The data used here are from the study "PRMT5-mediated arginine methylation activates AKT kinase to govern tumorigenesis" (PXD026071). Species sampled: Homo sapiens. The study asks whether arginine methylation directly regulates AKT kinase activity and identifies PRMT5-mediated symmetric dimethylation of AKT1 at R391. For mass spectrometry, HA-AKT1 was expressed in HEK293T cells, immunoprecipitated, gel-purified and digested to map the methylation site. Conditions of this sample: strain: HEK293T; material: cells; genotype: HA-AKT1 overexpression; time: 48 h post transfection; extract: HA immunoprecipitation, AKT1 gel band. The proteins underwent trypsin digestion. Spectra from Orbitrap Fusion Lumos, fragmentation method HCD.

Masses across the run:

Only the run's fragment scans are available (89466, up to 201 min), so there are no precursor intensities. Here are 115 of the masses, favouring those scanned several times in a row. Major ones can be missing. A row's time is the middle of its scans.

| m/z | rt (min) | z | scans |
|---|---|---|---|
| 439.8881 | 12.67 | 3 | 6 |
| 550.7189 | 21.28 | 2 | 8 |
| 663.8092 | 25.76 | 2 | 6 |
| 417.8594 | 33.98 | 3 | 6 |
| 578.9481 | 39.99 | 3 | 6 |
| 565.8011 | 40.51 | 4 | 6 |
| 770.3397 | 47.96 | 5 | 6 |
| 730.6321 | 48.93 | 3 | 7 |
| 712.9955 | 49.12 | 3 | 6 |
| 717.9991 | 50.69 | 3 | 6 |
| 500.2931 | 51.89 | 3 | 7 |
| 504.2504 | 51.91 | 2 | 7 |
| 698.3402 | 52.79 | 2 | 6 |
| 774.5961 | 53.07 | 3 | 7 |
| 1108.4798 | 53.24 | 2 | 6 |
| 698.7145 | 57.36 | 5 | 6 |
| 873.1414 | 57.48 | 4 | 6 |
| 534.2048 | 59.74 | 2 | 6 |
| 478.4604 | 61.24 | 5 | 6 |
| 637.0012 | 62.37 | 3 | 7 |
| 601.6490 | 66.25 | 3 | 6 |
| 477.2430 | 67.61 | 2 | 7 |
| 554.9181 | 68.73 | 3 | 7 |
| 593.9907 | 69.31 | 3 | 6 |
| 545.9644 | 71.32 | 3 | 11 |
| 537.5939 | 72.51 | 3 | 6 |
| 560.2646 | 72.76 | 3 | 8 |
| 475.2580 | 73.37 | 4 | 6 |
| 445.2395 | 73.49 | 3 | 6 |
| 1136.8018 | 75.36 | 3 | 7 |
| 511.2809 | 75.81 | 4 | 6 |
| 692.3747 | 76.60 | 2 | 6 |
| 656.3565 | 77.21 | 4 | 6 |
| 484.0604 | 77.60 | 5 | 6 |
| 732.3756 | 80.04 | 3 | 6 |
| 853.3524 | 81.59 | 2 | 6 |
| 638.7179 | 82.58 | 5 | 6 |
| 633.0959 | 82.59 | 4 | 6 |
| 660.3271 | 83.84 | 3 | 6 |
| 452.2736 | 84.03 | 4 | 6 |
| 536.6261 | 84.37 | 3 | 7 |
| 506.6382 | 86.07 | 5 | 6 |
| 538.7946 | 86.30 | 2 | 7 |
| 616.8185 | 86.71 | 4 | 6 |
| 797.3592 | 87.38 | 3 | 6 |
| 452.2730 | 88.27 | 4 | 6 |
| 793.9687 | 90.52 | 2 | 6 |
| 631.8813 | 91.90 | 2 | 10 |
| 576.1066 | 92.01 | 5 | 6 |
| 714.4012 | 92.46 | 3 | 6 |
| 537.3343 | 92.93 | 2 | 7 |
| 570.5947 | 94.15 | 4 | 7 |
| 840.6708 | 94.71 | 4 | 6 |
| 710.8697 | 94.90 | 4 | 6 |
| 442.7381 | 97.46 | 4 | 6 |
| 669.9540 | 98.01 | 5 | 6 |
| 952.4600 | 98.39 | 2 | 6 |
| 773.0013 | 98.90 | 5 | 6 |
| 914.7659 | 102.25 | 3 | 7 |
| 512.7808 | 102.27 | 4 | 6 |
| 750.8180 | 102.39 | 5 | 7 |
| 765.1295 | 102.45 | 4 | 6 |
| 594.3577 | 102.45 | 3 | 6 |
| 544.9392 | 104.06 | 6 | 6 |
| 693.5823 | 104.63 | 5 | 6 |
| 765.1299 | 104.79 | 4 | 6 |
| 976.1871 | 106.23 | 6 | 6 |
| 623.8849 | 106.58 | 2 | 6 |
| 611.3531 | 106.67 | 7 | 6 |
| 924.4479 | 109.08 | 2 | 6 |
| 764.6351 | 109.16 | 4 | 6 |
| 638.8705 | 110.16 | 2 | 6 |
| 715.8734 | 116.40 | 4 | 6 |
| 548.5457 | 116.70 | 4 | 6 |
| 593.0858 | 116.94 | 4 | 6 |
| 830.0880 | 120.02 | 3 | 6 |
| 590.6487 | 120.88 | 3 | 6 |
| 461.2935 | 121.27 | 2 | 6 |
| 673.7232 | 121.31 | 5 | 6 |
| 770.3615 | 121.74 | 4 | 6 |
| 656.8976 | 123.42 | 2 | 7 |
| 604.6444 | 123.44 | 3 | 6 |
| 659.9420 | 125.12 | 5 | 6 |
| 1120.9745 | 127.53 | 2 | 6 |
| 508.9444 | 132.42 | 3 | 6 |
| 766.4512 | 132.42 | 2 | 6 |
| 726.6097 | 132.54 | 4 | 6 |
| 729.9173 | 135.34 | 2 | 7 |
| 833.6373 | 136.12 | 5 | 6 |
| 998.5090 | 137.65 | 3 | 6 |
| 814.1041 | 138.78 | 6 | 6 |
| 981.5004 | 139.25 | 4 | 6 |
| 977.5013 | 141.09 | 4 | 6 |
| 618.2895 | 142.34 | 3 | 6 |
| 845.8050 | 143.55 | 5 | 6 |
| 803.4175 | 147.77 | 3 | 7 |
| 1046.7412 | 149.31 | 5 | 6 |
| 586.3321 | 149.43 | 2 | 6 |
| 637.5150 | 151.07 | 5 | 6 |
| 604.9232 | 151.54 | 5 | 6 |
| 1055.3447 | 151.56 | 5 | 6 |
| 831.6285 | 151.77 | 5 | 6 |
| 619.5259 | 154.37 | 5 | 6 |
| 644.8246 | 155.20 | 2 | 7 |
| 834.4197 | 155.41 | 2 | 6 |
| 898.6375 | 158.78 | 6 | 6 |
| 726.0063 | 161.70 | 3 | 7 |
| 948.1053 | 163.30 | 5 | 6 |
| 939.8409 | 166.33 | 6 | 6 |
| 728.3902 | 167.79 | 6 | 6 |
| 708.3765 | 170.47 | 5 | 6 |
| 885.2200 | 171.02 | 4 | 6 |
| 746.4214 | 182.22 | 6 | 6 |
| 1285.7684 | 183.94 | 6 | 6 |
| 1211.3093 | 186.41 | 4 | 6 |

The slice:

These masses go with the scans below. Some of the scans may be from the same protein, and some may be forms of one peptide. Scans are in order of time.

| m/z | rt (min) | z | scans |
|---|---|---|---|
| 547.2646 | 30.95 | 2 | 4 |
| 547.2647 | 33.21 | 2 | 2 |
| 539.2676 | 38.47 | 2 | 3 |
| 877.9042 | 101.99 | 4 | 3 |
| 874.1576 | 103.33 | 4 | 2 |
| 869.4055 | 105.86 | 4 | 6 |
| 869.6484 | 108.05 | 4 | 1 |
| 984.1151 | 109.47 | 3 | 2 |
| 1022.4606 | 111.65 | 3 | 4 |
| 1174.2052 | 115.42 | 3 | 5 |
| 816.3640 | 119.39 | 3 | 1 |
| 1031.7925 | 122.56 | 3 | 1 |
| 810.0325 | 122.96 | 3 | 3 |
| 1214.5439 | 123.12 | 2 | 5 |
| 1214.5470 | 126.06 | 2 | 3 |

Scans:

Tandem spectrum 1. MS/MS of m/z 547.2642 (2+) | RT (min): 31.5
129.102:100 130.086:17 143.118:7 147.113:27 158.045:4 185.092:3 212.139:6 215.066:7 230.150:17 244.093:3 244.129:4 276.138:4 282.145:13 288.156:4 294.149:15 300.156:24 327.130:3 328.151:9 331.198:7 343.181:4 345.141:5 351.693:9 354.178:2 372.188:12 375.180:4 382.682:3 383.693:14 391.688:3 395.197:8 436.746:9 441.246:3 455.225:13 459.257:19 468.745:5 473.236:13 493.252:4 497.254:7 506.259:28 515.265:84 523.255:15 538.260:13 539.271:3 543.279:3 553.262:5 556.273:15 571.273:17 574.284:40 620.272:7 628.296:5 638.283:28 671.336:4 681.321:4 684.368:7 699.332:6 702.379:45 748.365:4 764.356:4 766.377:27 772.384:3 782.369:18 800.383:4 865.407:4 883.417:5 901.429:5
Matched peaks:
ion	m/z
y1-H2O	129.102
y1-NH3	130.086
y1	147.113
b1	158.045
b2	215.066
y2-CH4SO	230.150
internal DGA	244.093
y2-H2O	276.138
y2	294.149
a3	300.156
b3	328.151
y3-CH4SO	331.198
internal DGAT	345.141
y7-CH4SO 2+	351.693
internal KDGA	372.188
y7-NH3 2+	375.180
y7 2+	383.693
b8-H2O 2+	391.688
y3	395.197
y9-CH4SO 2+	436.746
y5-CH4SO	459.257
y9 2+	468.745
p-CH4SO 2+	515.265
y5	523.255
p-H2O 2+	538.260
a5	543.279
b5-H2O	553.262
b5	571.273
y6-CH4SO	574.284
y6-H2O	620.272
b6	628.296
y6	638.283
a7	671.336
b7-H2O	681.321
b7	699.332
y7-CH4SO	702.379
y7-H2O	748.365
y7	766.377
a8	772.384
b8-H2O	782.369
b8	800.383
b9-CH4SO	883.417
Putative peptide: [+27.9949]-EGIKDGATM[+15.9949]K
Conf.: strong, 90%
Competing matches: nothing close
Protein: RAC-alpha serine/threonine-protein kinase (AKT1, P31749)

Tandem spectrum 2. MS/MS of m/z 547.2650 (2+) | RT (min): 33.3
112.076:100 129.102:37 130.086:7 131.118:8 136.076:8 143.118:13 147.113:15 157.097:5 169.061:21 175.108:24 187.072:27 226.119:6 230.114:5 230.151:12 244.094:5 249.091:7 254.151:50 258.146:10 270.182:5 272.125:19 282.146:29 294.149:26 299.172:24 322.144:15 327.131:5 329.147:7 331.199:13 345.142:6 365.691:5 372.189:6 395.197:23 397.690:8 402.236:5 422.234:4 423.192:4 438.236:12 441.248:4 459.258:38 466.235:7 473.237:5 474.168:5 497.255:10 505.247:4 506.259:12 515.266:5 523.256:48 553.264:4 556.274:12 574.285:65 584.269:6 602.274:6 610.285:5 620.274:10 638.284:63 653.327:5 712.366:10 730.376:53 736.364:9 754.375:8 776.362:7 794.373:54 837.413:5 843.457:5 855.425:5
Same precursor as scan 1, but 2 min later. A modification may sit on another residue here, which would move the fragments between the two sites. The peaks in common include that scan's y1, y2, y3, y5 and y6.
Matched peaks:
ion	m/z
y1-H2O	129.102
y1-NH3	130.086
y1	147.113
b2-H2O	169.061
b2	187.072
internal GAT	230.114
y2-CH4SO	230.151
internal DGA	244.094
b3-H2O	282.146
y2	294.149
internal K[+27.9949]DG	329.147
y3-CH4SO	331.199
internal DGAT	345.142
y7-CH4SO 2+	365.691
y3	395.197
y7 2+	397.690
y4-CH4SO	402.236
b4-H2O	438.236
y5-CH4SO	459.258
y4	466.235
y5-H2O	505.247
p-CH4SO 2+	515.266
y5	523.256
b5-H2O	553.264
y6-CH4SO	574.285
b6-H2O	610.285
y6-H2O	620.274
y6	638.284
y7-CH4SO	730.376
y7-H2O	776.362
y7	794.373
y8-CH4SO	843.457
Putative peptide: EGIK[+27.9949]DGATM[+15.9949]K
Conf.: strong, 90%
Competing matches: nothing close
Protein: RAC-alpha serine/threonine-protein kinase (AKT1, P31749)

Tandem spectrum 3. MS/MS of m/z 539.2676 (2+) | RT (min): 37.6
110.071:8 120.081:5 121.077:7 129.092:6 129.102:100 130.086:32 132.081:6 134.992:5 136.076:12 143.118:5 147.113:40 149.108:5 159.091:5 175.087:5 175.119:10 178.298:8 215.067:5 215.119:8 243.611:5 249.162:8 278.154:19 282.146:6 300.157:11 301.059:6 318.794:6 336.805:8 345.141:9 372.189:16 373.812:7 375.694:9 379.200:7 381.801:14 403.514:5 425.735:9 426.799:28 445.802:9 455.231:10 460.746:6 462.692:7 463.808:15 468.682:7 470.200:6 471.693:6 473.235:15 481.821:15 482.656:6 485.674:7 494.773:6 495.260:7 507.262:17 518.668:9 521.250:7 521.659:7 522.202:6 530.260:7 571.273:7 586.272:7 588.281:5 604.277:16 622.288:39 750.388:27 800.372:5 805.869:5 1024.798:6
Against scan 1, this peptide measures about 15.99 Da lighter. Shared peaks include that scan's b2, b5, b8 and y1. Shifted by that mass: scan 1's y2 to 278.154, y3 to 379.200, y5 to 507.262, y6 to 622.288, y7 to 750.388.
Matched peaks:
ion	m/z
y1-H2O	129.102
y1-NH3	130.086
y1	147.113
b2	215.067
y2	278.154
a3	300.157
internal DGAT	345.141
internal KDGA	372.189
y7 2+	375.694
y3	379.200
y9 2+	460.746
y5	507.262
p-H2O 2+	530.260
b5	571.273
y6-H2O	604.277
y6	622.288
y7	750.388
b8	800.372
Putative peptide: [+27.9949]-EGIKDGATMK
Conf.: strong, 90%
Competing matches: nothing close
Protein: RAC-alpha serine/threonine-protein kinase (AKT1, P31749)

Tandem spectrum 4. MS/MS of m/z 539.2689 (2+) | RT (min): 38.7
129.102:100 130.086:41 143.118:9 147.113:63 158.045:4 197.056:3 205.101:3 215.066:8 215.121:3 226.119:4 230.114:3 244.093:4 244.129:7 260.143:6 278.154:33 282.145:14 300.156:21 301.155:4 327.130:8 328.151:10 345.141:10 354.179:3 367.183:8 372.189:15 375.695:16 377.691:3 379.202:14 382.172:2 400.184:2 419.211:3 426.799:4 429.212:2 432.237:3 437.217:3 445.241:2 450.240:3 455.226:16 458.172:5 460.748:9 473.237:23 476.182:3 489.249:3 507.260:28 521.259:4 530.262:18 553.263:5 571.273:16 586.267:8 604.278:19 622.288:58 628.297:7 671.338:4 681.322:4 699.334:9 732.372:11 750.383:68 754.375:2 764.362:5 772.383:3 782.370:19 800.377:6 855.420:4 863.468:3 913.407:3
The same precursor as scan 3. Recurring here: scan 3's y1, y2, y3, y5, y6, y7, y7 2+ and y9 2+.
Matched peaks:
ion	m/z
y1-H2O	129.102
y1-NH3	130.086
y1	147.113
b1	158.045
b2-H2O	197.056
b2	215.066
internal GAT	230.114
internal DGA	244.093
internal KD	244.129
y2-H2O	260.143
y2	278.154
a3	300.156
b3	328.151
internal DGAT	345.141
y7-NH3 2+	367.183
internal KDGA	372.189
y7 2+	375.695
y3	379.202
y8 2+	432.237
y4	450.240
y9 2+	460.748
y5-H2O	489.249
y5	507.260
p-H2O 2+	530.262
b5-H2O	553.263
b5	571.273
y6-H2O	604.278
y6	622.288
b6	628.297
a7	671.338
b7-H2O	681.322
b7	699.334
y7-H2O	732.372
y7	750.383
a8	772.383
b8-H2O	782.370
b8	800.377
y8	863.468
b9-H2O	913.407
Putative peptide: [+27.9949]-EGIKDGATMK
Conf.: strong, 90%
Competing matches: nothing close
Protein: RAC-alpha serine/threonine-protein kinase (AKT1, P31749)

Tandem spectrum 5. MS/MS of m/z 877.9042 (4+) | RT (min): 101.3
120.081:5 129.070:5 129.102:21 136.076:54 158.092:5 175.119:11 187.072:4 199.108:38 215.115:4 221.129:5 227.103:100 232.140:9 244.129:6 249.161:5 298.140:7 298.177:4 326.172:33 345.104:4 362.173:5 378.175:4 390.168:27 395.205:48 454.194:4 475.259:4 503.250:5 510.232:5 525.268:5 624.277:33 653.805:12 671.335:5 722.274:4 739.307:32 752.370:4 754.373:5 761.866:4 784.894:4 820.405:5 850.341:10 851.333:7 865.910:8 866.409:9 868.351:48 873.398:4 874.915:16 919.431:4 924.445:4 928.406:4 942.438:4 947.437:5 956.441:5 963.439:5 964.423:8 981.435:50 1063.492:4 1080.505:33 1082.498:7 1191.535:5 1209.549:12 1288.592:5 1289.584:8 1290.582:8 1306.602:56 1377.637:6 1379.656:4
Matched peaks:
ion	m/z
imm F	120.081
imm Y	136.076
y1-NH3	158.092
y1	175.119
b2	187.072
internal TP	199.108
y2-NH3	215.115
internal PE	227.103
y2	232.140
internal KD	244.129
internal APE	298.140
internal PEV	326.172
internal DND	345.104
y3-NH3	378.175
internal PEY	390.168
y3	395.205
internal PEYL	503.250
y4	510.232
b5-H2O	525.268
y5	624.277
y11 2+	653.805
b7	671.335
y6-NH3	722.274
y6	739.307
b8-H2O	754.373
y7-H2O	850.341
y7-NH3	851.333
y7	868.351
p-H2O 4+	873.398
b17-H2O 2+	919.431
b17 2+	928.406
y8-H2O	963.439
y8-NH3	964.423
y8	981.435
y9-NH3	1063.492
y9	1080.505
y10-H2O	1191.535
y10	1209.549
y11-H2O	1288.592
y11-NH3	1289.584
y11-NH3 isotope	1290.582
y11	1306.602
y12	1377.637
Putative peptide: EGIKDGATM[+31.9898]KTFC[+57.0215]GTPEYLAPEVLEDNDYGR
Conf.: weak, 45%
Competing matches: nothing close
Protein: RAC-alpha serine/threonine-protein kinase (AKT1, P31749), if the peptide is right

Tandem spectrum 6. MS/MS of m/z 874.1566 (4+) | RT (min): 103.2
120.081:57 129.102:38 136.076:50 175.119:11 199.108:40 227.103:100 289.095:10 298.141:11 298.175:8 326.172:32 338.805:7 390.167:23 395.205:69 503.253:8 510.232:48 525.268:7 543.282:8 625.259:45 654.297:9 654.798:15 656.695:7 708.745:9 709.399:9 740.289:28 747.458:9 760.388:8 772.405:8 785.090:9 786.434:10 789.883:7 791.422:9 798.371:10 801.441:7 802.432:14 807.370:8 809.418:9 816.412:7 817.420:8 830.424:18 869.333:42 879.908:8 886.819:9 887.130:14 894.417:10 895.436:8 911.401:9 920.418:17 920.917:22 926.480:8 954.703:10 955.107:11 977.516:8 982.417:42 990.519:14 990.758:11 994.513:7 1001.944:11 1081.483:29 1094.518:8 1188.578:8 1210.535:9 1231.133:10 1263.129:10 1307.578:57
Matched peaks:
ion	m/z
imm F	120.081
imm Y	136.076
y1	175.119
internal TP	199.108
internal PE	227.103
internal APE	298.141
internal PEV	326.172
internal PEY	390.167
y3	395.205
internal PEYL	503.253
y4	510.232
b5-H2O	525.268
b5	543.282
y5	625.259
y11 2+	654.297
y11 2+ isotope	654.798
y6	740.289
b15-H2O 2+	798.371
b15 2+	807.370
y7	869.333
b17 2+	920.418
b17 2+ isotope	920.917
y8	982.417
b18 2+	1001.944
y9	1081.483
y10	1210.535
y11	1307.578
Putative peptide: EGIKDGATM[+15.9949]KTFC[+57.0215]GTPEYLAPEVLEDN[+0.9840]DYGR
Conf.: strong, 90%
Competing matches: nothing close
Protein: RAC-alpha serine/threonine-protein kinase (AKT1, P31749)

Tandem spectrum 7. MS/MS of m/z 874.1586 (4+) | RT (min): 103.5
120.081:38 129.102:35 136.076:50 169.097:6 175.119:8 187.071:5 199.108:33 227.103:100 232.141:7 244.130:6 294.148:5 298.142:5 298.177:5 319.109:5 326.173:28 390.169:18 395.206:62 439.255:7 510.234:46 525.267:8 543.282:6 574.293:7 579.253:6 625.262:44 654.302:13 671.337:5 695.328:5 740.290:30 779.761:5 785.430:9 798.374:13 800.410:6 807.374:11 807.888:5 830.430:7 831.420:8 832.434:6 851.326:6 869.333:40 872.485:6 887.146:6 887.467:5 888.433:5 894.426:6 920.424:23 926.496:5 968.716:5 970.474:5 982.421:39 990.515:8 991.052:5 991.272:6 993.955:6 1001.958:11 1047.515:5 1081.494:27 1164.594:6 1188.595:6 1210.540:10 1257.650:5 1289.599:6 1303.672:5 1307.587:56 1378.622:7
Same precursor as scan 6 and at about the same time. The peaks in common include scan 6's y5, y6, y7, y8, y9, y10, y11 and y11 2+.
Matched peaks:
ion	m/z
imm F	120.081
imm Y	136.076
internal AP	169.097
y1	175.119
b2	187.071
internal TP	199.108
internal PE	227.103
y2	232.141
internal KD	244.130
internal APE	298.142
internal C[+57.0215]GT	319.109
internal PEV	326.173
internal PEY	390.169
y3	395.206
internal PEVL	439.255
y4	510.234
b5-H2O	525.267
b5	543.282
internal PEYLA	574.293
y5	625.262
y11 2+	654.302
b7	671.337
y6	740.290
b15-H2O 2+	798.374
b15 2+	807.374
y7-H2O	851.326
y7	869.333
b17 2+	920.424
y8	982.421
b18 2+	1001.958
b10	1047.515
y9	1081.494
y10	1210.540
y11	1307.587
y12	1378.622
Putative peptide: EGIKDGATM[+15.9949]KTFC[+57.0215]GTPEYLAPEVLEDN[+0.9840]DYGR
Conf.: strong, 90%
Competing matches: nothing close
Protein: RAC-alpha serine/threonine-protein kinase (AKT1, P31749)

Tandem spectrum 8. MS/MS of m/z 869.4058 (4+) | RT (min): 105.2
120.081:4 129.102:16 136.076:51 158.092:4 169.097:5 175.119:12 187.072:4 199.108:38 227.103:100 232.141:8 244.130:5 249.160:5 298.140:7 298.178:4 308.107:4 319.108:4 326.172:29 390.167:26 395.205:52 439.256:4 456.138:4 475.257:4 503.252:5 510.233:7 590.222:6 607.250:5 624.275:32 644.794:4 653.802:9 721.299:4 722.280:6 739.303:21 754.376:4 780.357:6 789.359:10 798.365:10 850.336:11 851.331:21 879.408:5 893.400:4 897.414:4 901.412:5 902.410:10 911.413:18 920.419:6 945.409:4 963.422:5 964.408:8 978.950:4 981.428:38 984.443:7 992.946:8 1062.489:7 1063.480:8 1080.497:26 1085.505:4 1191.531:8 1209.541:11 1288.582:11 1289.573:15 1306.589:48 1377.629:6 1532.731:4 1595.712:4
Against scan 6, the neutral mass is about 19.00 Da lighter. Recurring here: scan 6's y1, y3 and y4.
Matched peaks:
ion	m/z
imm F	120.081
imm Y	136.076
y1-NH3	158.092
internal AP	169.097
y1	175.119
b2	187.072
internal TP	199.108
internal PE	227.103
y2	232.141
internal APE	298.140
internal FC[+57.0215]	308.107
internal C[+57.0215]GT	319.108
internal PEV	326.172
internal PEY	390.167
y3	395.205
internal PEVL	439.256
internal PEYL	503.252
y4	510.233
y5-NH3	607.250
y5	624.275
y11-H2O 2+	644.794
y11 2+	653.802
y6-H2O	721.299
y6-NH3	722.280
y6	739.303
b8	754.376
b15-H2O 2+	789.359
b15 2+	798.365
y7-H2O	850.336
b9	901.412
b17-H2O 2+	902.410
b17 2+	911.413
y8-H2O	963.422
y8-NH3	964.408
y8	981.428
b18 2+	992.946
y9-H2O	1062.489
y9-NH3	1063.480
y9	1080.497
y10-H2O	1191.531
y10	1209.541
y11-H2O	1288.582
y11-NH3	1289.573
y11	1306.589
y12	1377.629
b15	1595.712
Putative peptide: EGIKD[-18.0106]GATM[+15.9949]KTFC[+57.0215]GTPEYLAPEVLEDNDYGR
Conf.: weak, 55%
Competing matches: EGIKDGAT[-18.0106]M[+15.9949]KTFC[+57.0215]GTPEYLAPEVLEDNDYGR [very weak, 15%]; EGIKDGATM[+15.9949]KTFC[+57.0215]GT[-18.0106]PEYLAPEVLEDNDYGR [very weak, 5%]; EGIKDGATM[+15.9949]KT[-18.0106]FC[+57.0215]GTPEYLAPEVLEDNDYGR [very weak, 5%]
Protein: RAC-alpha serine/threonine-protein kinase (AKT1, P31749)

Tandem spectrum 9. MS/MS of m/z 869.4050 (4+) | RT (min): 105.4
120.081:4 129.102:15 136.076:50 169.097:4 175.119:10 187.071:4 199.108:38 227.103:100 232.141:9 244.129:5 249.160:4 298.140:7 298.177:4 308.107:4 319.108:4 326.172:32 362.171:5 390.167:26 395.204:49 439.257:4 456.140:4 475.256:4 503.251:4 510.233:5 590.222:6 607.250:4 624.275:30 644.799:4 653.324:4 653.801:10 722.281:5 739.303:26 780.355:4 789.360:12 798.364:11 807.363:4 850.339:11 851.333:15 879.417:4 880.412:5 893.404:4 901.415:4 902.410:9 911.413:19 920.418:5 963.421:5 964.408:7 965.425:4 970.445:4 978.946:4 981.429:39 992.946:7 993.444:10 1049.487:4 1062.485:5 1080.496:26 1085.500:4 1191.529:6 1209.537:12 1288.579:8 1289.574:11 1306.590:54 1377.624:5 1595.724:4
Matched peaks: no ion series assigned
Putative peptide: no confident match

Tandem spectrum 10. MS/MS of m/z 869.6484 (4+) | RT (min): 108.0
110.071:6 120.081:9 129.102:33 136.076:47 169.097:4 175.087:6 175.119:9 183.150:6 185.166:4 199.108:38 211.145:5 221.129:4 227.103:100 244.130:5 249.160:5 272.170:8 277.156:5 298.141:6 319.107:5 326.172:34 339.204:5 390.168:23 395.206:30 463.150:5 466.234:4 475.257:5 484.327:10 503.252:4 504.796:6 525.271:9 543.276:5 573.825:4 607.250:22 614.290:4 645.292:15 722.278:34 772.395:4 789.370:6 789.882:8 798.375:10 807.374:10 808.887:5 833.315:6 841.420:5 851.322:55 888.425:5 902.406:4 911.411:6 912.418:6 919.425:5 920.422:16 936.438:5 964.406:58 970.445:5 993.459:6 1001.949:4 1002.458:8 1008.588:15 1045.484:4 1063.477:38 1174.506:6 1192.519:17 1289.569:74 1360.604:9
Relative to scan 6, this peptide measures about 18.03 Da lighter. Recurring here: scan 6's b5, b15 2+, b17 2+, b18 2+, y1 and y3. Moved by the same mass, divided by the ion's charge: scan 6's y8 to 964.406, y10 to 1192.519, y11 to 1289.569, y11 2+ to 645.292.
Matched peaks:
ion	m/z
imm F	120.081
imm Y	136.076
internal AP	169.097
y1	175.119
internal TP	199.108
internal PE	227.103
internal KD	244.130
internal YL-CO	249.160
internal YL	277.156
internal APE	298.141
internal C[+57.0215]GT	319.107
internal PEV	326.172
internal PEY	390.168
y3	395.206
internal PEYL	503.252
b5-H2O	525.271
b5	543.276
y5	607.250
y11 2+	645.292
y6	722.278
b8	772.395
b15-H2O 2+	798.375
b15 2+	807.374
y7-H2O	833.315
y7	851.322
b9-NH3	902.406
b17-H2O 2+	911.411
b9	919.425
b17 2+	920.422
y8	964.406
b18 2+	1001.949
y18-NH3 2+	1002.458
y9	1063.477
y10-H2O	1174.506
y10	1192.519
y11	1289.569
y12	1360.604
Putative peptide: EGIKDGATM[+15.9949]KTFC[+57.0215]GTPEYLAPEVLEDN[-17.0265]DYGR
Conf.: moderate, 75%
Competing matches: nothing close
Protein: RAC-alpha serine/threonine-protein kinase (AKT1, P31749), if the peptide is right

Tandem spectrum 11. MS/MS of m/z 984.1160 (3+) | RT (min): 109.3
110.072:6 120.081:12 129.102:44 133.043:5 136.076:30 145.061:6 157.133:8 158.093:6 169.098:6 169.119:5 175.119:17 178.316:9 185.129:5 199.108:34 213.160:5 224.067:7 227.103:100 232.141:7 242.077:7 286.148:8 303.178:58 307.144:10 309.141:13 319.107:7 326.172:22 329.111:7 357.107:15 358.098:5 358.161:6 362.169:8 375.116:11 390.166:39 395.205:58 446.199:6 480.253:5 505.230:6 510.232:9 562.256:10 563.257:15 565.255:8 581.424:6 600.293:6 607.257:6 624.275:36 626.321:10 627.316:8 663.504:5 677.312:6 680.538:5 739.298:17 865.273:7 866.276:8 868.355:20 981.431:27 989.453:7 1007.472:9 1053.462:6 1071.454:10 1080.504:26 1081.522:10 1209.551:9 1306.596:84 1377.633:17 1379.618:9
Compared with scan 6, the neutral mass is about 543.27 Da lighter. Shared peaks include scan 6's y1, y3 and y4.
Matched peaks:
ion	m/z
imm F	120.081
imm C(cam)	133.043
imm Y	136.076
internal LA-CO	157.133
y1-NH3	158.093
internal AP	169.098
y1	175.119
internal LA	185.129
internal TP	199.108
internal VL	213.160
internal PE	227.103
y2	232.141
internal C[+57.0215]GT	319.107
internal PEV	326.172
internal LED	358.161
internal PEY	390.166
y3	395.205
y4	510.232
y5	624.275
y6	739.298
y8	981.431
b10-CH4SO	1007.472
b10-H2O	1053.462
b10	1071.454
y9	1080.504
y10	1209.551
y11	1306.596
y12	1377.633
b25-H2O 2+	1379.618
Putative peptide: GATM[+15.9949]KTFC[+57.0215]GTPEYLAPEVLEDNDYGR
Conf.: very strong, 99%
Competing matches: nothing close
Protein: RAC-alpha serine/threonine-protein kinase (AKT1, P31749) (or a close relative)

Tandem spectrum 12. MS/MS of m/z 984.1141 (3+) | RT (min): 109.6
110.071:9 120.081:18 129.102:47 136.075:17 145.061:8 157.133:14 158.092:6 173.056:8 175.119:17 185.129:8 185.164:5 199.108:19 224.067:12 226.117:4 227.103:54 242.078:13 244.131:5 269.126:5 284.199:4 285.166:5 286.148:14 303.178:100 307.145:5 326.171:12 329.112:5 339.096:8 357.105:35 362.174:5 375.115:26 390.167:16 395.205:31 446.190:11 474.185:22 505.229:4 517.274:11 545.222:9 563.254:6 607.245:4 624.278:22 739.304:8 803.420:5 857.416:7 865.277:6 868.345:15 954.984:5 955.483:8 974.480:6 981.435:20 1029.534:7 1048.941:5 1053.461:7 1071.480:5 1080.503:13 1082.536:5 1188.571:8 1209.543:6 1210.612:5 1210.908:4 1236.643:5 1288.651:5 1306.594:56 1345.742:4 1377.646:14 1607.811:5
The same precursor as scan 11 and at about the same time. Shared peaks include that scan's y3, y5, y6, y8, y9, y10, y11 and y12.
Matched peaks:
ion	m/z
imm F	120.081
imm Y	136.075
y1-NH3	158.092
y1	175.119
internal PEV	326.171
internal PEY	390.167
y3	395.205
y5-NH3	607.245
y5	624.278
y6	739.304
y7	868.345
y8	981.435
b10-H2O	1053.461
b10	1071.480
y9	1080.503
y10	1209.543
y11	1306.594
y12	1377.646
Putative peptide: GATM[+15.9949]KTFC[+57.0215]GTPEYLAPEVLEDNDYGR
Conf.: strong, 90%
Competing matches: nothing close
Protein: RAC-alpha serine/threonine-protein kinase (AKT1, P31749) (or a close relative)

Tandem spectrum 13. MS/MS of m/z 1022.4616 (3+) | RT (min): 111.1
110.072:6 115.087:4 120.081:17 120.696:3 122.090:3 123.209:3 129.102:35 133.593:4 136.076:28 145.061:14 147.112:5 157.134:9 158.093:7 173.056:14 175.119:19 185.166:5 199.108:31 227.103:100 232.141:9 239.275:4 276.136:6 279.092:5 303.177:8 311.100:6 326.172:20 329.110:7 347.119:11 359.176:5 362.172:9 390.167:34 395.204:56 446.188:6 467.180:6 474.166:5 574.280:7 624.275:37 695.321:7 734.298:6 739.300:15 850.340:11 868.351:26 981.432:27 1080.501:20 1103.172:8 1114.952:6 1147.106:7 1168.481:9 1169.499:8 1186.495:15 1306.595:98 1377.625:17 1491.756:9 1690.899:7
Against scan 11, the neutral mass is about 115.04 Da heavier. The peaks in common include scan 11's y2, y3, y5, y6, y8, y9, y11 and y12. Moved by the same mass: that scan's b10 to 1186.495 (b11 here).
Matched peaks:
ion	m/z
imm F	120.081
imm Y	136.076
a2	145.061
y1-NH3	158.093
b2	173.056
y1	175.119
internal TP	199.108
internal PE	227.103
y2	232.141
internal M[+15.9949]K	276.136
internal PEV	326.172
internal PEY	390.167
y3	395.204
b5-H2O	474.166
y5	624.275
y6	739.300
y7-H2O	850.340
y7	868.351
y8	981.432
y9	1080.501
b11-H2O	1168.481
b11	1186.495
y11	1306.595
y12	1377.625
Putative peptide: DGATM[+15.9949]KTFC[+57.0215]GTPEYLAPEVLEDNDYGR
Conf.: strong, 90%
Competing matches: nothing close
Protein: RAC-alpha serine/threonine-protein kinase (AKT1, P31749) (or a close relative)

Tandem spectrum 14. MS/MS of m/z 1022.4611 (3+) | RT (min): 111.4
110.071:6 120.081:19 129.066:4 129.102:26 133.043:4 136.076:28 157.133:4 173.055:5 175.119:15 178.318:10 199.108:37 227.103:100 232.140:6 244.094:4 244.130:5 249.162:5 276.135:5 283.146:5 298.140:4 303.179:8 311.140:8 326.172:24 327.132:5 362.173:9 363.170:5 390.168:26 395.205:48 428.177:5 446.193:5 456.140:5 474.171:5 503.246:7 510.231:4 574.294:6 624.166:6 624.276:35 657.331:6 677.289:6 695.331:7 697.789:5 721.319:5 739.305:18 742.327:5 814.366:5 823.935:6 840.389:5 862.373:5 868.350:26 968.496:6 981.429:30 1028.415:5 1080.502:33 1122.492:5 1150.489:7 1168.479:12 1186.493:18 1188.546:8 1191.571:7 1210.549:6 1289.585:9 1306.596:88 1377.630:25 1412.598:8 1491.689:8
The same precursor as scan 13 and at about the same time. The peaks in common include scan 13's y3, y5, y6, y7, y8, y9, y11 and y12.
Matched peaks:
ion	m/z
imm F	120.081
internal GA	129.066
imm C(cam)	133.043
imm Y	136.076
b2	173.055
y1	175.119
internal TP	199.108
internal PE	227.103
y2	232.140
b3	244.094
internal APE	298.140
internal PEV	326.172
b4-H2O	327.132
internal PEY	390.168
y3	395.205
b5-CH4SO	428.177
b5-H2O	474.171
y4	510.231
y5	624.276
b13-H2O 2+	697.789
b7	721.319
y6	739.305
y7	868.350
y8	981.429
b9	1028.415
y9	1080.502
b11-CH4SO	1122.492
b11-H2O	1168.479
b11	1186.493
y11-NH3	1289.585
y11	1306.596
y12	1377.630
b13	1412.598
Putative peptide: DGATM[+15.9949]KTFC[+57.0215]GTPEYLAPEVLEDNDYGR
Conf.: very strong, 99%
Competing matches: nothing close
Protein: RAC-alpha serine/threonine-protein kinase (AKT1, P31749) (or a close relative)

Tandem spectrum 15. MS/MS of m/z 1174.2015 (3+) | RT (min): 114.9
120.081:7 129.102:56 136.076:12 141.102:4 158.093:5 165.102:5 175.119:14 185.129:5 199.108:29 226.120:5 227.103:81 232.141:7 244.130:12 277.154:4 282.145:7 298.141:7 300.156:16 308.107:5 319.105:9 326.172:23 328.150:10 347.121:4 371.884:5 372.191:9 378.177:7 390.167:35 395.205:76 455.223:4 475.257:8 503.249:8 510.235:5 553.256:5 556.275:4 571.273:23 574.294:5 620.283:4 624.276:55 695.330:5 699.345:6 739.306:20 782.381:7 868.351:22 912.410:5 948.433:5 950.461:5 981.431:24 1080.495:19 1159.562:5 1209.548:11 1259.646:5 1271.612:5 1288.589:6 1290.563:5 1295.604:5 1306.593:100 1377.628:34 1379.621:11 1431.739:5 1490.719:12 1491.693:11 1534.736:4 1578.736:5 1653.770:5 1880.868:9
Against scan 7, the neutral mass is about 26.98 Da heavier. Shared peaks include that scan's y1, y2, y3 and y4.
Matched peaks:
ion	m/z
imm F	120.081
imm Y	136.076
y1-NH3	158.093
y1	175.119
internal LA	185.129
internal TP	199.108
internal PE	227.103
y2	232.141
internal YL	277.154
b3-H2O	282.145
internal APE	298.141
b3	300.156
internal FC[+57.0215]	308.107
internal PEV	326.172
internal TPE	328.150
y3-NH3	378.177
internal PEY	390.167
y3	395.205
internal PEYL	503.249
y4	510.235
b5-H2O	553.256
b5	571.273
y5	624.276
b7	699.345
y6	739.306
b8-H2O	782.381
y7	868.351
y8	981.431
y9	1080.495
y10	1209.548
y11-H2O	1288.589
y11	1306.593
y12	1377.628
y13	1490.719
y14	1653.770
Putative peptide: EGIK[+27.9949]DGATM[+15.9949]KTFC[+57.0215]GTPEYLAPEVLEDNDYGR
Conf.: weak, 60%
Competing matches: [+27.9949]-EGIKDGATM[+15.9949]KTFC[+57.0215]GTPEYLAPEVLEDNDYGR [very weak, 15%]; [+27.9949]-EGIKDGATMKTFC[+57.0215]GTP[+15.9949]EYLAPEVLEDNDYGR [very weak, 5%]
Protein: RAC-alpha serine/threonine-protein kinase (AKT1, P31749)

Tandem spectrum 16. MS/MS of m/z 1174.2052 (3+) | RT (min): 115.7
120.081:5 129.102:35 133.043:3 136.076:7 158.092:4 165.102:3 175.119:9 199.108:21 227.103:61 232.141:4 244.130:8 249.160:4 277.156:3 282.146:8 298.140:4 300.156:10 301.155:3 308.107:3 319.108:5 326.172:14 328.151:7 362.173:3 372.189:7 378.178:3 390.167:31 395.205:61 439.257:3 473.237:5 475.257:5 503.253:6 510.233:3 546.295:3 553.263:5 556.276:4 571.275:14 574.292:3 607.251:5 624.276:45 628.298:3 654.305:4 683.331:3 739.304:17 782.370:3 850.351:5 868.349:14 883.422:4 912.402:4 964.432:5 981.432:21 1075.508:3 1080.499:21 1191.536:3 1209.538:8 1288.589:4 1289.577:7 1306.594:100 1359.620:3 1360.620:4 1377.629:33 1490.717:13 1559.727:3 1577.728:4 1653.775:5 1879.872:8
Relative to scan 7, this peptide measures about 26.99 Da heavier. Shared peaks include scan 7's y1, y2, y3 and y4.
Matched peaks:
ion	m/z
imm F	120.081
imm C(cam)	133.043
imm Y	136.076
y1-NH3	158.092
y1	175.119
internal TP	199.108
internal PE	227.103
y2	232.141
internal YL-CO	249.160
internal YL	277.156
b3-H2O	282.146
internal APE	298.140
b3	300.156
internal FC[+57.0215]	308.107
internal C[+57.0215]GT	319.108
internal PEV	326.172
internal TPE	328.151
y3-NH3	378.178
internal PEY	390.167
y3	395.205
internal PEVL	439.257
internal PEYL	503.253
y4	510.233
b5-H2O	553.263
b5	571.275
internal PEYLA	574.292
y5-NH3	607.251
y5	624.276
b6	628.298
internal PEVLED	683.331
y6	739.304
b8-H2O	782.370
y7	868.349
b9-CH4SO	883.422
y8	981.432
b10	1075.508
y9	1080.499
y10-H2O	1191.536
y10	1209.538
y11-H2O	1288.589
y11-NH3	1289.577
y11	1306.594
y12-H2O	1359.620
y12-NH3	1360.620
y12	1377.629
y13	1490.717
b15-CH4SO	1577.728
y14	1653.775
y16	1879.872
Putative peptide: EGIK[+27.9949]DGATM[+15.9949]KTFC[+57.0215]GTPEYLAPEVLEDNDYGR
Conf.: moderate, 80%
Competing matches: [+27.9949]-EGIKDGATM[+15.9949]KTFC[+57.0215]GTPEYLAPEVLEDNDYGR [very weak, 5%]
Protein: RAC-alpha serine/threonine-protein kinase (AKT1, P31749)

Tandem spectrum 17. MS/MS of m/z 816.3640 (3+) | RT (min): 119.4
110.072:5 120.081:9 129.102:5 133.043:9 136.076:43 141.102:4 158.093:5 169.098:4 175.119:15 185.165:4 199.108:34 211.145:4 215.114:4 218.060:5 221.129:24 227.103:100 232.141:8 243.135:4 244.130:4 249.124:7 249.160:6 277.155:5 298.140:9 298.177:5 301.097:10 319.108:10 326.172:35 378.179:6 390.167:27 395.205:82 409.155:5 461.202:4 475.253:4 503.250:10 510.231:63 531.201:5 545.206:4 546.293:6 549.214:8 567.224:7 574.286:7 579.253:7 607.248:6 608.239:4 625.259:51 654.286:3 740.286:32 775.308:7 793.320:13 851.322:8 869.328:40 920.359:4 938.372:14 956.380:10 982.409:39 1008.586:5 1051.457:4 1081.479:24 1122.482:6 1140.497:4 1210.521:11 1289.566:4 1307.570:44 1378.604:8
Against scan 6, this peptide measures about 1046.53 Da lighter. The peaks in common include that scan's y5, y6, y7, y8, y9, y10, y11 and y11 2+.
Matched peaks:
ion	m/z
imm F	120.081
imm C(cam)	133.043
imm Y	136.076
internal AP-CO	141.102
y1-NH3	158.093
internal AP	169.098
y1	175.119
internal TP	199.108
y2-NH3	215.114
internal C[+57.0215]G	218.060
a2	221.129
internal PE	227.103
y2	232.141
internal LE	243.135
b2	249.124
internal YL-CO	249.160
internal YL	277.155
internal APE	298.140
internal C[+57.0215]GT-H2O	301.097
internal C[+57.0215]GT	319.108
internal PEV	326.172
y3-NH3	378.179
internal PEY	390.167
y3	395.205
b3	409.155
internal PEYL	503.250
y4	510.231
b5-H2O	549.214
b5	567.224
internal PEYLA	574.286
y5-H2O	607.248
y5-NH3	608.239
y5	625.259
y11 2+	654.286
y6	740.286
b7-H2O	775.308
b7	793.320
y7-H2O	851.322
y7	869.328
b8-H2O	938.372
b8	956.380
y8	982.409
b9-H2O	1051.457
y9	1081.479
b10-H2O	1122.482
b10	1140.497
y10	1210.521
y11-H2O	1289.566
y11	1307.570
y12	1378.604
Putative peptide: TFC[+57.0215]GTPEYLAPEVLEDN[+0.9840]DYGR
Conf.: very strong, 99%
Competing matches: nothing close
Protein: RAC-alpha serine/threonine-protein kinase (AKT1, P31749) (or a close relative)

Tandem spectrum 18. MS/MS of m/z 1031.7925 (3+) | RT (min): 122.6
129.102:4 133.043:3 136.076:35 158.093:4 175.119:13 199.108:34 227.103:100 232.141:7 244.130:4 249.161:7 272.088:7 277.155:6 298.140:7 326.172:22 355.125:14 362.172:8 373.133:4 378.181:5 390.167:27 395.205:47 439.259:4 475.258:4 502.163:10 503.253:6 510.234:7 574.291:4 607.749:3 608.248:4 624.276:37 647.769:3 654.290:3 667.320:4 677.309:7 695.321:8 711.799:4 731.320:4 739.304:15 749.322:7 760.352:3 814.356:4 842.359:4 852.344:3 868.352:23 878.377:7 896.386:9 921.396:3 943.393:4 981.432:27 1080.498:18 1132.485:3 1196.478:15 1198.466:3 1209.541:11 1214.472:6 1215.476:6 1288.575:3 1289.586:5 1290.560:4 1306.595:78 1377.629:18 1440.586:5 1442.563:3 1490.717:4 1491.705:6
Relative to scan 13, this peptide measures about 27.99 Da heavier. Recurring here: scan 13's y3, y5, y6, y7, y8, y9, y11 and y12.
Matched peaks:
ion	m/z
imm C(cam)	133.043
imm Y	136.076
y1-NH3	158.093
y1	175.119
internal TP	199.108
internal PE	227.103
y2	232.141
internal YL-CO	249.161
b3	272.088
internal YL	277.155
internal APE	298.140
internal PEV	326.172
b4-H2O	355.125
b4	373.133
y3-NH3	378.181
internal PEY	390.167
y3	395.205
internal PEVL	439.259
b5-H2O	502.163
internal PEYL	503.253
y4	510.234
internal PEYLA	574.291
b11 2+	607.749
b11 2+ isotope	608.248
y5	624.276
y6	739.304
b7	749.322
y7	868.352
b8-H2O	878.377
b8	896.386
y8	981.432
y9	1080.498
b11-H2O	1196.478
y10	1209.541
y11-H2O	1288.575
y11	1306.595
y12	1377.629
b13	1440.586
y13	1490.717
Putative peptide: [+27.9949]-DGATM[+15.9949]KTFC[+57.0215]GTPEYLAPEVLEDNDYGR
Conf.: strong, 85%
Competing matches: nothing close
Protein: RAC-alpha serine/threonine-protein kinase (AKT1, P31749) (or a close relative)

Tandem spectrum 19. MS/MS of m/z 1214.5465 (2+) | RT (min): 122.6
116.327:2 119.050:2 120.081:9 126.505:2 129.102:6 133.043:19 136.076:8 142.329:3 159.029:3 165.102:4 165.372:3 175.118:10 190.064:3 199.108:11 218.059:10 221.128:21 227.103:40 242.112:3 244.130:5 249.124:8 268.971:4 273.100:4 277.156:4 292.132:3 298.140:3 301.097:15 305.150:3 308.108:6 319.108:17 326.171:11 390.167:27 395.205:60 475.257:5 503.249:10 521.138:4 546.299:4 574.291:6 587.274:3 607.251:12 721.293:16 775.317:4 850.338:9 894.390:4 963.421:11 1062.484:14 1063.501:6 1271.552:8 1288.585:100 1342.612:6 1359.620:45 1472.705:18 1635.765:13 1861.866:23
Compared with scan 17, this peptide measures about 18.99 Da lighter. Recurring here: that scan's b2, y1 and y3. Moved by the same mass: scan 17's y6 to 721.293, y7 to 850.338, y8 to 963.421, y9 to 1062.484, y11 to 1288.585.
Matched peaks:
ion	m/z
imm F	120.081
imm C(cam)	133.043
imm Y	136.076
y1	175.118
internal C[+57.0215]G-CO	190.064
internal TP	199.108
internal C[+57.0215]G	218.059
a2	221.128
internal PE	227.103
b2	249.124
internal YL	277.156
internal APE	298.140
internal C[+57.0215]GT-H2O	301.097
internal FC[+57.0215]	308.108
internal C[+57.0215]GT	319.108
internal PEV	326.171
internal PEY	390.167
y3	395.205
internal PEYL	503.249
internal PEYLA	574.291
y5-NH3	607.251
y6	721.293
b7-H2O	775.317
y7	850.338
y8	963.421
y9	1062.484
y11-NH3	1271.552
y11	1288.585
y12	1359.620
y13	1472.705
y14	1635.765
y16	1861.866
Putative peptide: TFC[+57.0215]GTPEYLAPEVLED[-18.0106]NDYGR
Conf.: moderate, 70%
Competing matches: TFC[+57.0215]GTPEYLAPEVLEDND[-18.0106]YGR [very weak, 20%]
Protein: RAC-alpha serine/threonine-protein kinase (AKT1, P31749) (or a close relative)

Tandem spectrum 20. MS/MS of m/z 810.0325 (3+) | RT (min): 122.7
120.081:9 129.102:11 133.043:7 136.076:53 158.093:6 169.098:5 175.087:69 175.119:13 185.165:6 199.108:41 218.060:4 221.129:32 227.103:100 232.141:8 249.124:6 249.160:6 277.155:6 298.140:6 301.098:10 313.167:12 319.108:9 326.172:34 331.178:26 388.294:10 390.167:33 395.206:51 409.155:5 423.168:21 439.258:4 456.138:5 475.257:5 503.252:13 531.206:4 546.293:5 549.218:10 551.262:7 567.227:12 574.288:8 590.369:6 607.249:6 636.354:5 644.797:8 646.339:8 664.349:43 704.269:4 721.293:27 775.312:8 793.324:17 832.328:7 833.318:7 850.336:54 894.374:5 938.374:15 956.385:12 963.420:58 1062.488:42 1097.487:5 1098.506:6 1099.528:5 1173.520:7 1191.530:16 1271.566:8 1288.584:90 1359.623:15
Against scan 17, the neutral mass is about 18.99 Da lighter. The peaks in common include scan 17's b2, b3, b5, b7, b8, y1, y2 and y3. Moved by the same mass: scan 17's y6 to 721.293, y7 to 850.336, y8 to 963.420, y9 to 1062.488, y10 to 1191.530.
Matched peaks:
ion	m/z
imm F	120.081
imm C(cam)	133.043
imm Y	136.076
y1-NH3	158.093
internal AP	169.098
y1	175.119
internal TP	199.108
internal C[+57.0215]G	218.060
a2	221.129
internal PE	227.103
y2	232.141
b2	249.124
internal YL-CO	249.160
internal YL	277.155
internal APE	298.140
internal C[+57.0215]GT-H2O	301.098
internal C[+57.0215]GT	319.108
internal PEV	326.172
internal PEY	390.167
y3	395.206
b3	409.155
internal PEVL	439.258
internal ED[-18.0106]ND	456.138
internal PEYL	503.252
b5-H2O	549.218
b5	567.227
internal PEYLA	574.288
y5-NH3	607.249
y11 2+	644.797
y6-NH3	704.269
y6	721.293
b7-H2O	775.312
b7	793.324
y7-H2O	832.328
y7	850.336
b8-H2O	938.374
b8	956.385
y8	963.420
y9	1062.488
y10-H2O	1173.520
y10	1191.530
y11-NH3	1271.566
y11	1288.584
y12	1359.623
Putative peptide: TFC[+57.0215]GTPEYLAPEVLED[-18.0106]NDYGR
Conf.: moderate, 75%
Competing matches: TFC[+57.0215]GTPEYLAPEVLEDND[-18.0106]YGR [very weak, 15%]
Protein: RAC-alpha serine/threonine-protein kinase (AKT1, P31749) (or a close relative)

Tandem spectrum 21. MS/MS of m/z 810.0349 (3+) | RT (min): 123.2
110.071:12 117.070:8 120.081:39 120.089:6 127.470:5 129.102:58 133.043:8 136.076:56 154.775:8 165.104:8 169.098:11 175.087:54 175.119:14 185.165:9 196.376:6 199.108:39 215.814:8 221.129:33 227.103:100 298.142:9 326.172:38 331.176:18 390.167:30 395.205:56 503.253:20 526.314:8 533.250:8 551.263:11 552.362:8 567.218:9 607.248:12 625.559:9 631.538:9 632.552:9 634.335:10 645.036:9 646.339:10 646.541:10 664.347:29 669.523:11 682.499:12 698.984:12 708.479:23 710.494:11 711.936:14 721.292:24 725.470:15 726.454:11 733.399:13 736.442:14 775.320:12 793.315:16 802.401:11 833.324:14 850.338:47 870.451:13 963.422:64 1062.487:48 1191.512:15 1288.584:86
Relative to scan 17, the neutral mass is about 18.99 Da lighter. Recurring here: that scan's b5, b7, y1 and y3. Moved by the same mass: scan 17's y6 to 721.292, y7 to 850.338, y8 to 963.422, y9 to 1062.487, y10 to 1191.512.
Matched peaks:
ion	m/z
imm F	120.081
imm C(cam)	133.043
imm Y	136.076
internal AP	169.098
y1	175.119
internal TP	199.108
a2	221.129
internal PE	227.103
internal APE	298.142
internal PEV	326.172
internal PEY	390.167
y3	395.205
internal PEYL	503.253
b5	567.218
y5-NH3	607.248
y6	721.292
b7-H2O	775.320
b7	793.315
y7	850.338
y8	963.422
y9	1062.487
y10	1191.512
y11	1288.584
Putative peptide: TFC[+57.0215]GTPEYLAPEVLED[-18.0106]NDYGR
Conf.: moderate, 70%
Competing matches: TFC[+57.0215]GTPEYLAPEVLEDND[-18.0106]YGR [very weak, 20%]
Protein: RAC-alpha serine/threonine-protein kinase (AKT1, P31749) (or a close relative)

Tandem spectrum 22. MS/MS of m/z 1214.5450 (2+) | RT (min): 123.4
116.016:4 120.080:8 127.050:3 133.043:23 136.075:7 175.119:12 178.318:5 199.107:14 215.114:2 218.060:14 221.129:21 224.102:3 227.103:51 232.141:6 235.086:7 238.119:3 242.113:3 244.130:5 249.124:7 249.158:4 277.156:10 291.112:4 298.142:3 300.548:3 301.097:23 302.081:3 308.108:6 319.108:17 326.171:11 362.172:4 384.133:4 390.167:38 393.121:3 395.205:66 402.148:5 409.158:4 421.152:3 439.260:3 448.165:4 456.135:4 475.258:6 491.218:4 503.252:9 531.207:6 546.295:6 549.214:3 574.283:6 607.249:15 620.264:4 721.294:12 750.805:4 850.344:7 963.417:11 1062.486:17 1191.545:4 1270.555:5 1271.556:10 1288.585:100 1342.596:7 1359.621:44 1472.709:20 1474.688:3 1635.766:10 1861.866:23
Compared with scan 17, this peptide measures about 18.99 Da lighter. Recurring here: scan 17's b2, b3, y1, y2 and y3. Shifted by that mass: scan 17's y6 to 721.294, y7 to 850.344, y8 to 963.417, y9 to 1062.486, y10 to 1191.545.
Matched peaks:
ion	m/z
imm F	120.080
imm C(cam)	133.043
imm Y	136.075
y1	175.119
internal TP	199.107
y2-NH3	215.114
internal C[+57.0215]G	218.060
a2	221.129
internal PE	227.103
y2	232.141
b2	249.124
internal YL-CO	249.158
internal YL	277.156
internal APE	298.142
internal C[+57.0215]GT-H2O	301.097
internal FC[+57.0215]	308.108
internal C[+57.0215]GT	319.108
internal PEV	326.171
internal PEY	390.167
y3	395.205
b3	409.158
internal PEVL	439.260
b4-H2O	448.165
internal ED[-18.0106]ND	456.135
internal TPEY	491.218
internal PEYL	503.252
b5-H2O	549.214
y5-NH3	607.249
y6	721.294
y7	850.344
y8	963.417
y9	1062.486
y10	1191.545
y11-H2O	1270.555
y11-NH3	1271.556
y11	1288.585
y12-NH3	1342.596
y12	1359.621
y13	1472.709
y14	1635.766
y16	1861.866
Putative peptide: TFC[+57.0215]GTPEYLAPEVLED[-18.0106]NDYGR
Conf.: moderate, 65%
Competing matches: TFC[+57.0215]GTPEYLAPEVLEDND[-18.0106]YGR [very weak, 25%]
Protein: RAC-alpha serine/threonine-protein kinase (AKT1, P31749) (or a close relative)

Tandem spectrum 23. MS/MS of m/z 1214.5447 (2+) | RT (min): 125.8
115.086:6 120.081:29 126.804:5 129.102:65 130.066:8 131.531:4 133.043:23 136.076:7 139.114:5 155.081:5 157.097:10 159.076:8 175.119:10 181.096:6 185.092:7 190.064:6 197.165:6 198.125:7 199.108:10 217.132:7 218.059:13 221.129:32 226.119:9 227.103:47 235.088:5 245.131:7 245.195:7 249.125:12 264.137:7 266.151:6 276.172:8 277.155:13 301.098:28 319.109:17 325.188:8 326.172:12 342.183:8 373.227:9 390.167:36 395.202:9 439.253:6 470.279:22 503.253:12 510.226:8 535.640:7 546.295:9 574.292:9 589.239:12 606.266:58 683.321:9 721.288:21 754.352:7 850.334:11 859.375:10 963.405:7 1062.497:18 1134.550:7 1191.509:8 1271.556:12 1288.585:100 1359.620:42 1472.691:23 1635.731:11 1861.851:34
Compared with scan 17, the neutral mass is about 19.00 Da lighter. Shared peaks include scan 17's b2, y1 and y3. Shifted by that mass: scan 17's y5 to 606.266, y6 to 721.288, y7 to 850.334, y8 to 963.405, y9 to 1062.497.
Matched peaks:
ion	m/z
imm F	120.081
imm C(cam)	133.043
imm Y	136.076
internal GT	159.076
y1	175.119
internal TP-H2O	181.096
internal C[+57.0215]G-CO	190.064
internal TP	199.108
internal C[+57.0215]G	218.059
a2	221.129
internal PE	227.103
b2	249.125
internal YL	277.155
internal C[+57.0215]GT-H2O	301.098
internal C[+57.0215]GT	319.109
internal PEV	326.172
internal PEY	390.167
y3	395.202
internal PEVL	439.253
internal PEYL	503.253
internal PEYLA	574.292
y5-NH3	589.239
y5	606.266
internal PEVLED	683.321
y6	721.288
y7	850.334
y8	963.405
y9	1062.497
y10	1191.509
y11-NH3	1271.556
y11	1288.585
y12	1359.620
y13	1472.691
y16	1861.851
Putative peptide: TFC[+57.0215]GTPEYLAPEVLEDND[-18.0106]YGR
Conf.: moderate, 80%
Competing matches: nothing close
Protein: RAC-alpha serine/threonine-protein kinase (AKT1, P31749) (or a close relative), if the peptide is right

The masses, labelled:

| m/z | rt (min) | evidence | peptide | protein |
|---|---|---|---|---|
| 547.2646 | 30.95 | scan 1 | [+27.9949]-EGIKDGATM[+15.9949]K | AKT1 |
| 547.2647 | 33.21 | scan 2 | EGIK[+27.9949]DGATM[+15.9949]K | AKT1 |
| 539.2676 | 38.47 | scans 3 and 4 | [+27.9949]-EGIKDGATMK | AKT1 |
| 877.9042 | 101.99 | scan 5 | EGIKDGATM[+31.9898]KTFC[+57.0215]GTPEYLAPEVLEDNDYGR (only a guess) | AKT1, if the peptide is right |
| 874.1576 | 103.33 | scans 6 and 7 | EGIKDGATM[+15.9949]KTFC[+57.0215]GTPEYLAPEVLEDN[+0.9840]DYGR | AKT1 |
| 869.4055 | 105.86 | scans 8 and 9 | EGIKD[-18.0106]GATM[+15.9949]KTFC[+57.0215]GTPEYLAPEVLEDNDYGR (site uncertain) | AKT1 |
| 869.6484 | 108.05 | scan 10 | EGIKDGATM[+15.9949]KTFC[+57.0215]GTPEYLAPEVLEDN[-17.0265]DYGR (uncertain) | AKT1, if the peptide is right |
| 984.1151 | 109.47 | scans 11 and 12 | GATM[+15.9949]KTFC[+57.0215]GTPEYLAPEVLEDNDYGR | AKT1 (or a close relative) |
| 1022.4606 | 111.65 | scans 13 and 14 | DGATM[+15.9949]KTFC[+57.0215]GTPEYLAPEVLEDNDYGR | AKT1 (or a close relative) |
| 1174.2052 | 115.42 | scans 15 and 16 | EGIK[+27.9949]DGATM[+15.9949]KTFC[+57.0215]GTPEYLAPEVLEDNDYGR (site uncertain) | AKT1 |
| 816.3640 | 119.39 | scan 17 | TFC[+57.0215]GTPEYLAPEVLEDN[+0.9840]DYGR | AKT1 (or a close relative) |
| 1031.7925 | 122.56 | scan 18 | [+27.9949]-DGATM[+15.9949]KTFC[+57.0215]GTPEYLAPEVLEDNDYGR | AKT1 (or a close relative) |
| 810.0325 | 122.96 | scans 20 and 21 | TFC[+57.0215]GTPEYLAPEVLED[-18.0106]NDYGR (site uncertain) | AKT1 (or a close relative) |
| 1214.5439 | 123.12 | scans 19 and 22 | TFC[+57.0215]GTPEYLAPEVLED[-18.0106]NDYGR (site uncertain) | AKT1 (or a close relative) |
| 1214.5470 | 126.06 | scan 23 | TFC[+57.0215]GTPEYLAPEVLEDND[-18.0106]YGR (uncertain) | AKT1 (or a close relative), if the peptide is right |

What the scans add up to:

- Scans 1, 2, 3, 4, 6, 7, 8, 11, 12, 13, 14, 15, 16, 17, 18, 19, 20, 21 and 22: 5 peptides of RAC-alpha serine/threonine-protein kinase (AKT1, P31749). These scans cover residues 298-328 of its 480 residues. 3 of the peptides could also come from a close relative. Scans 5, 10 and 23 may belong here too.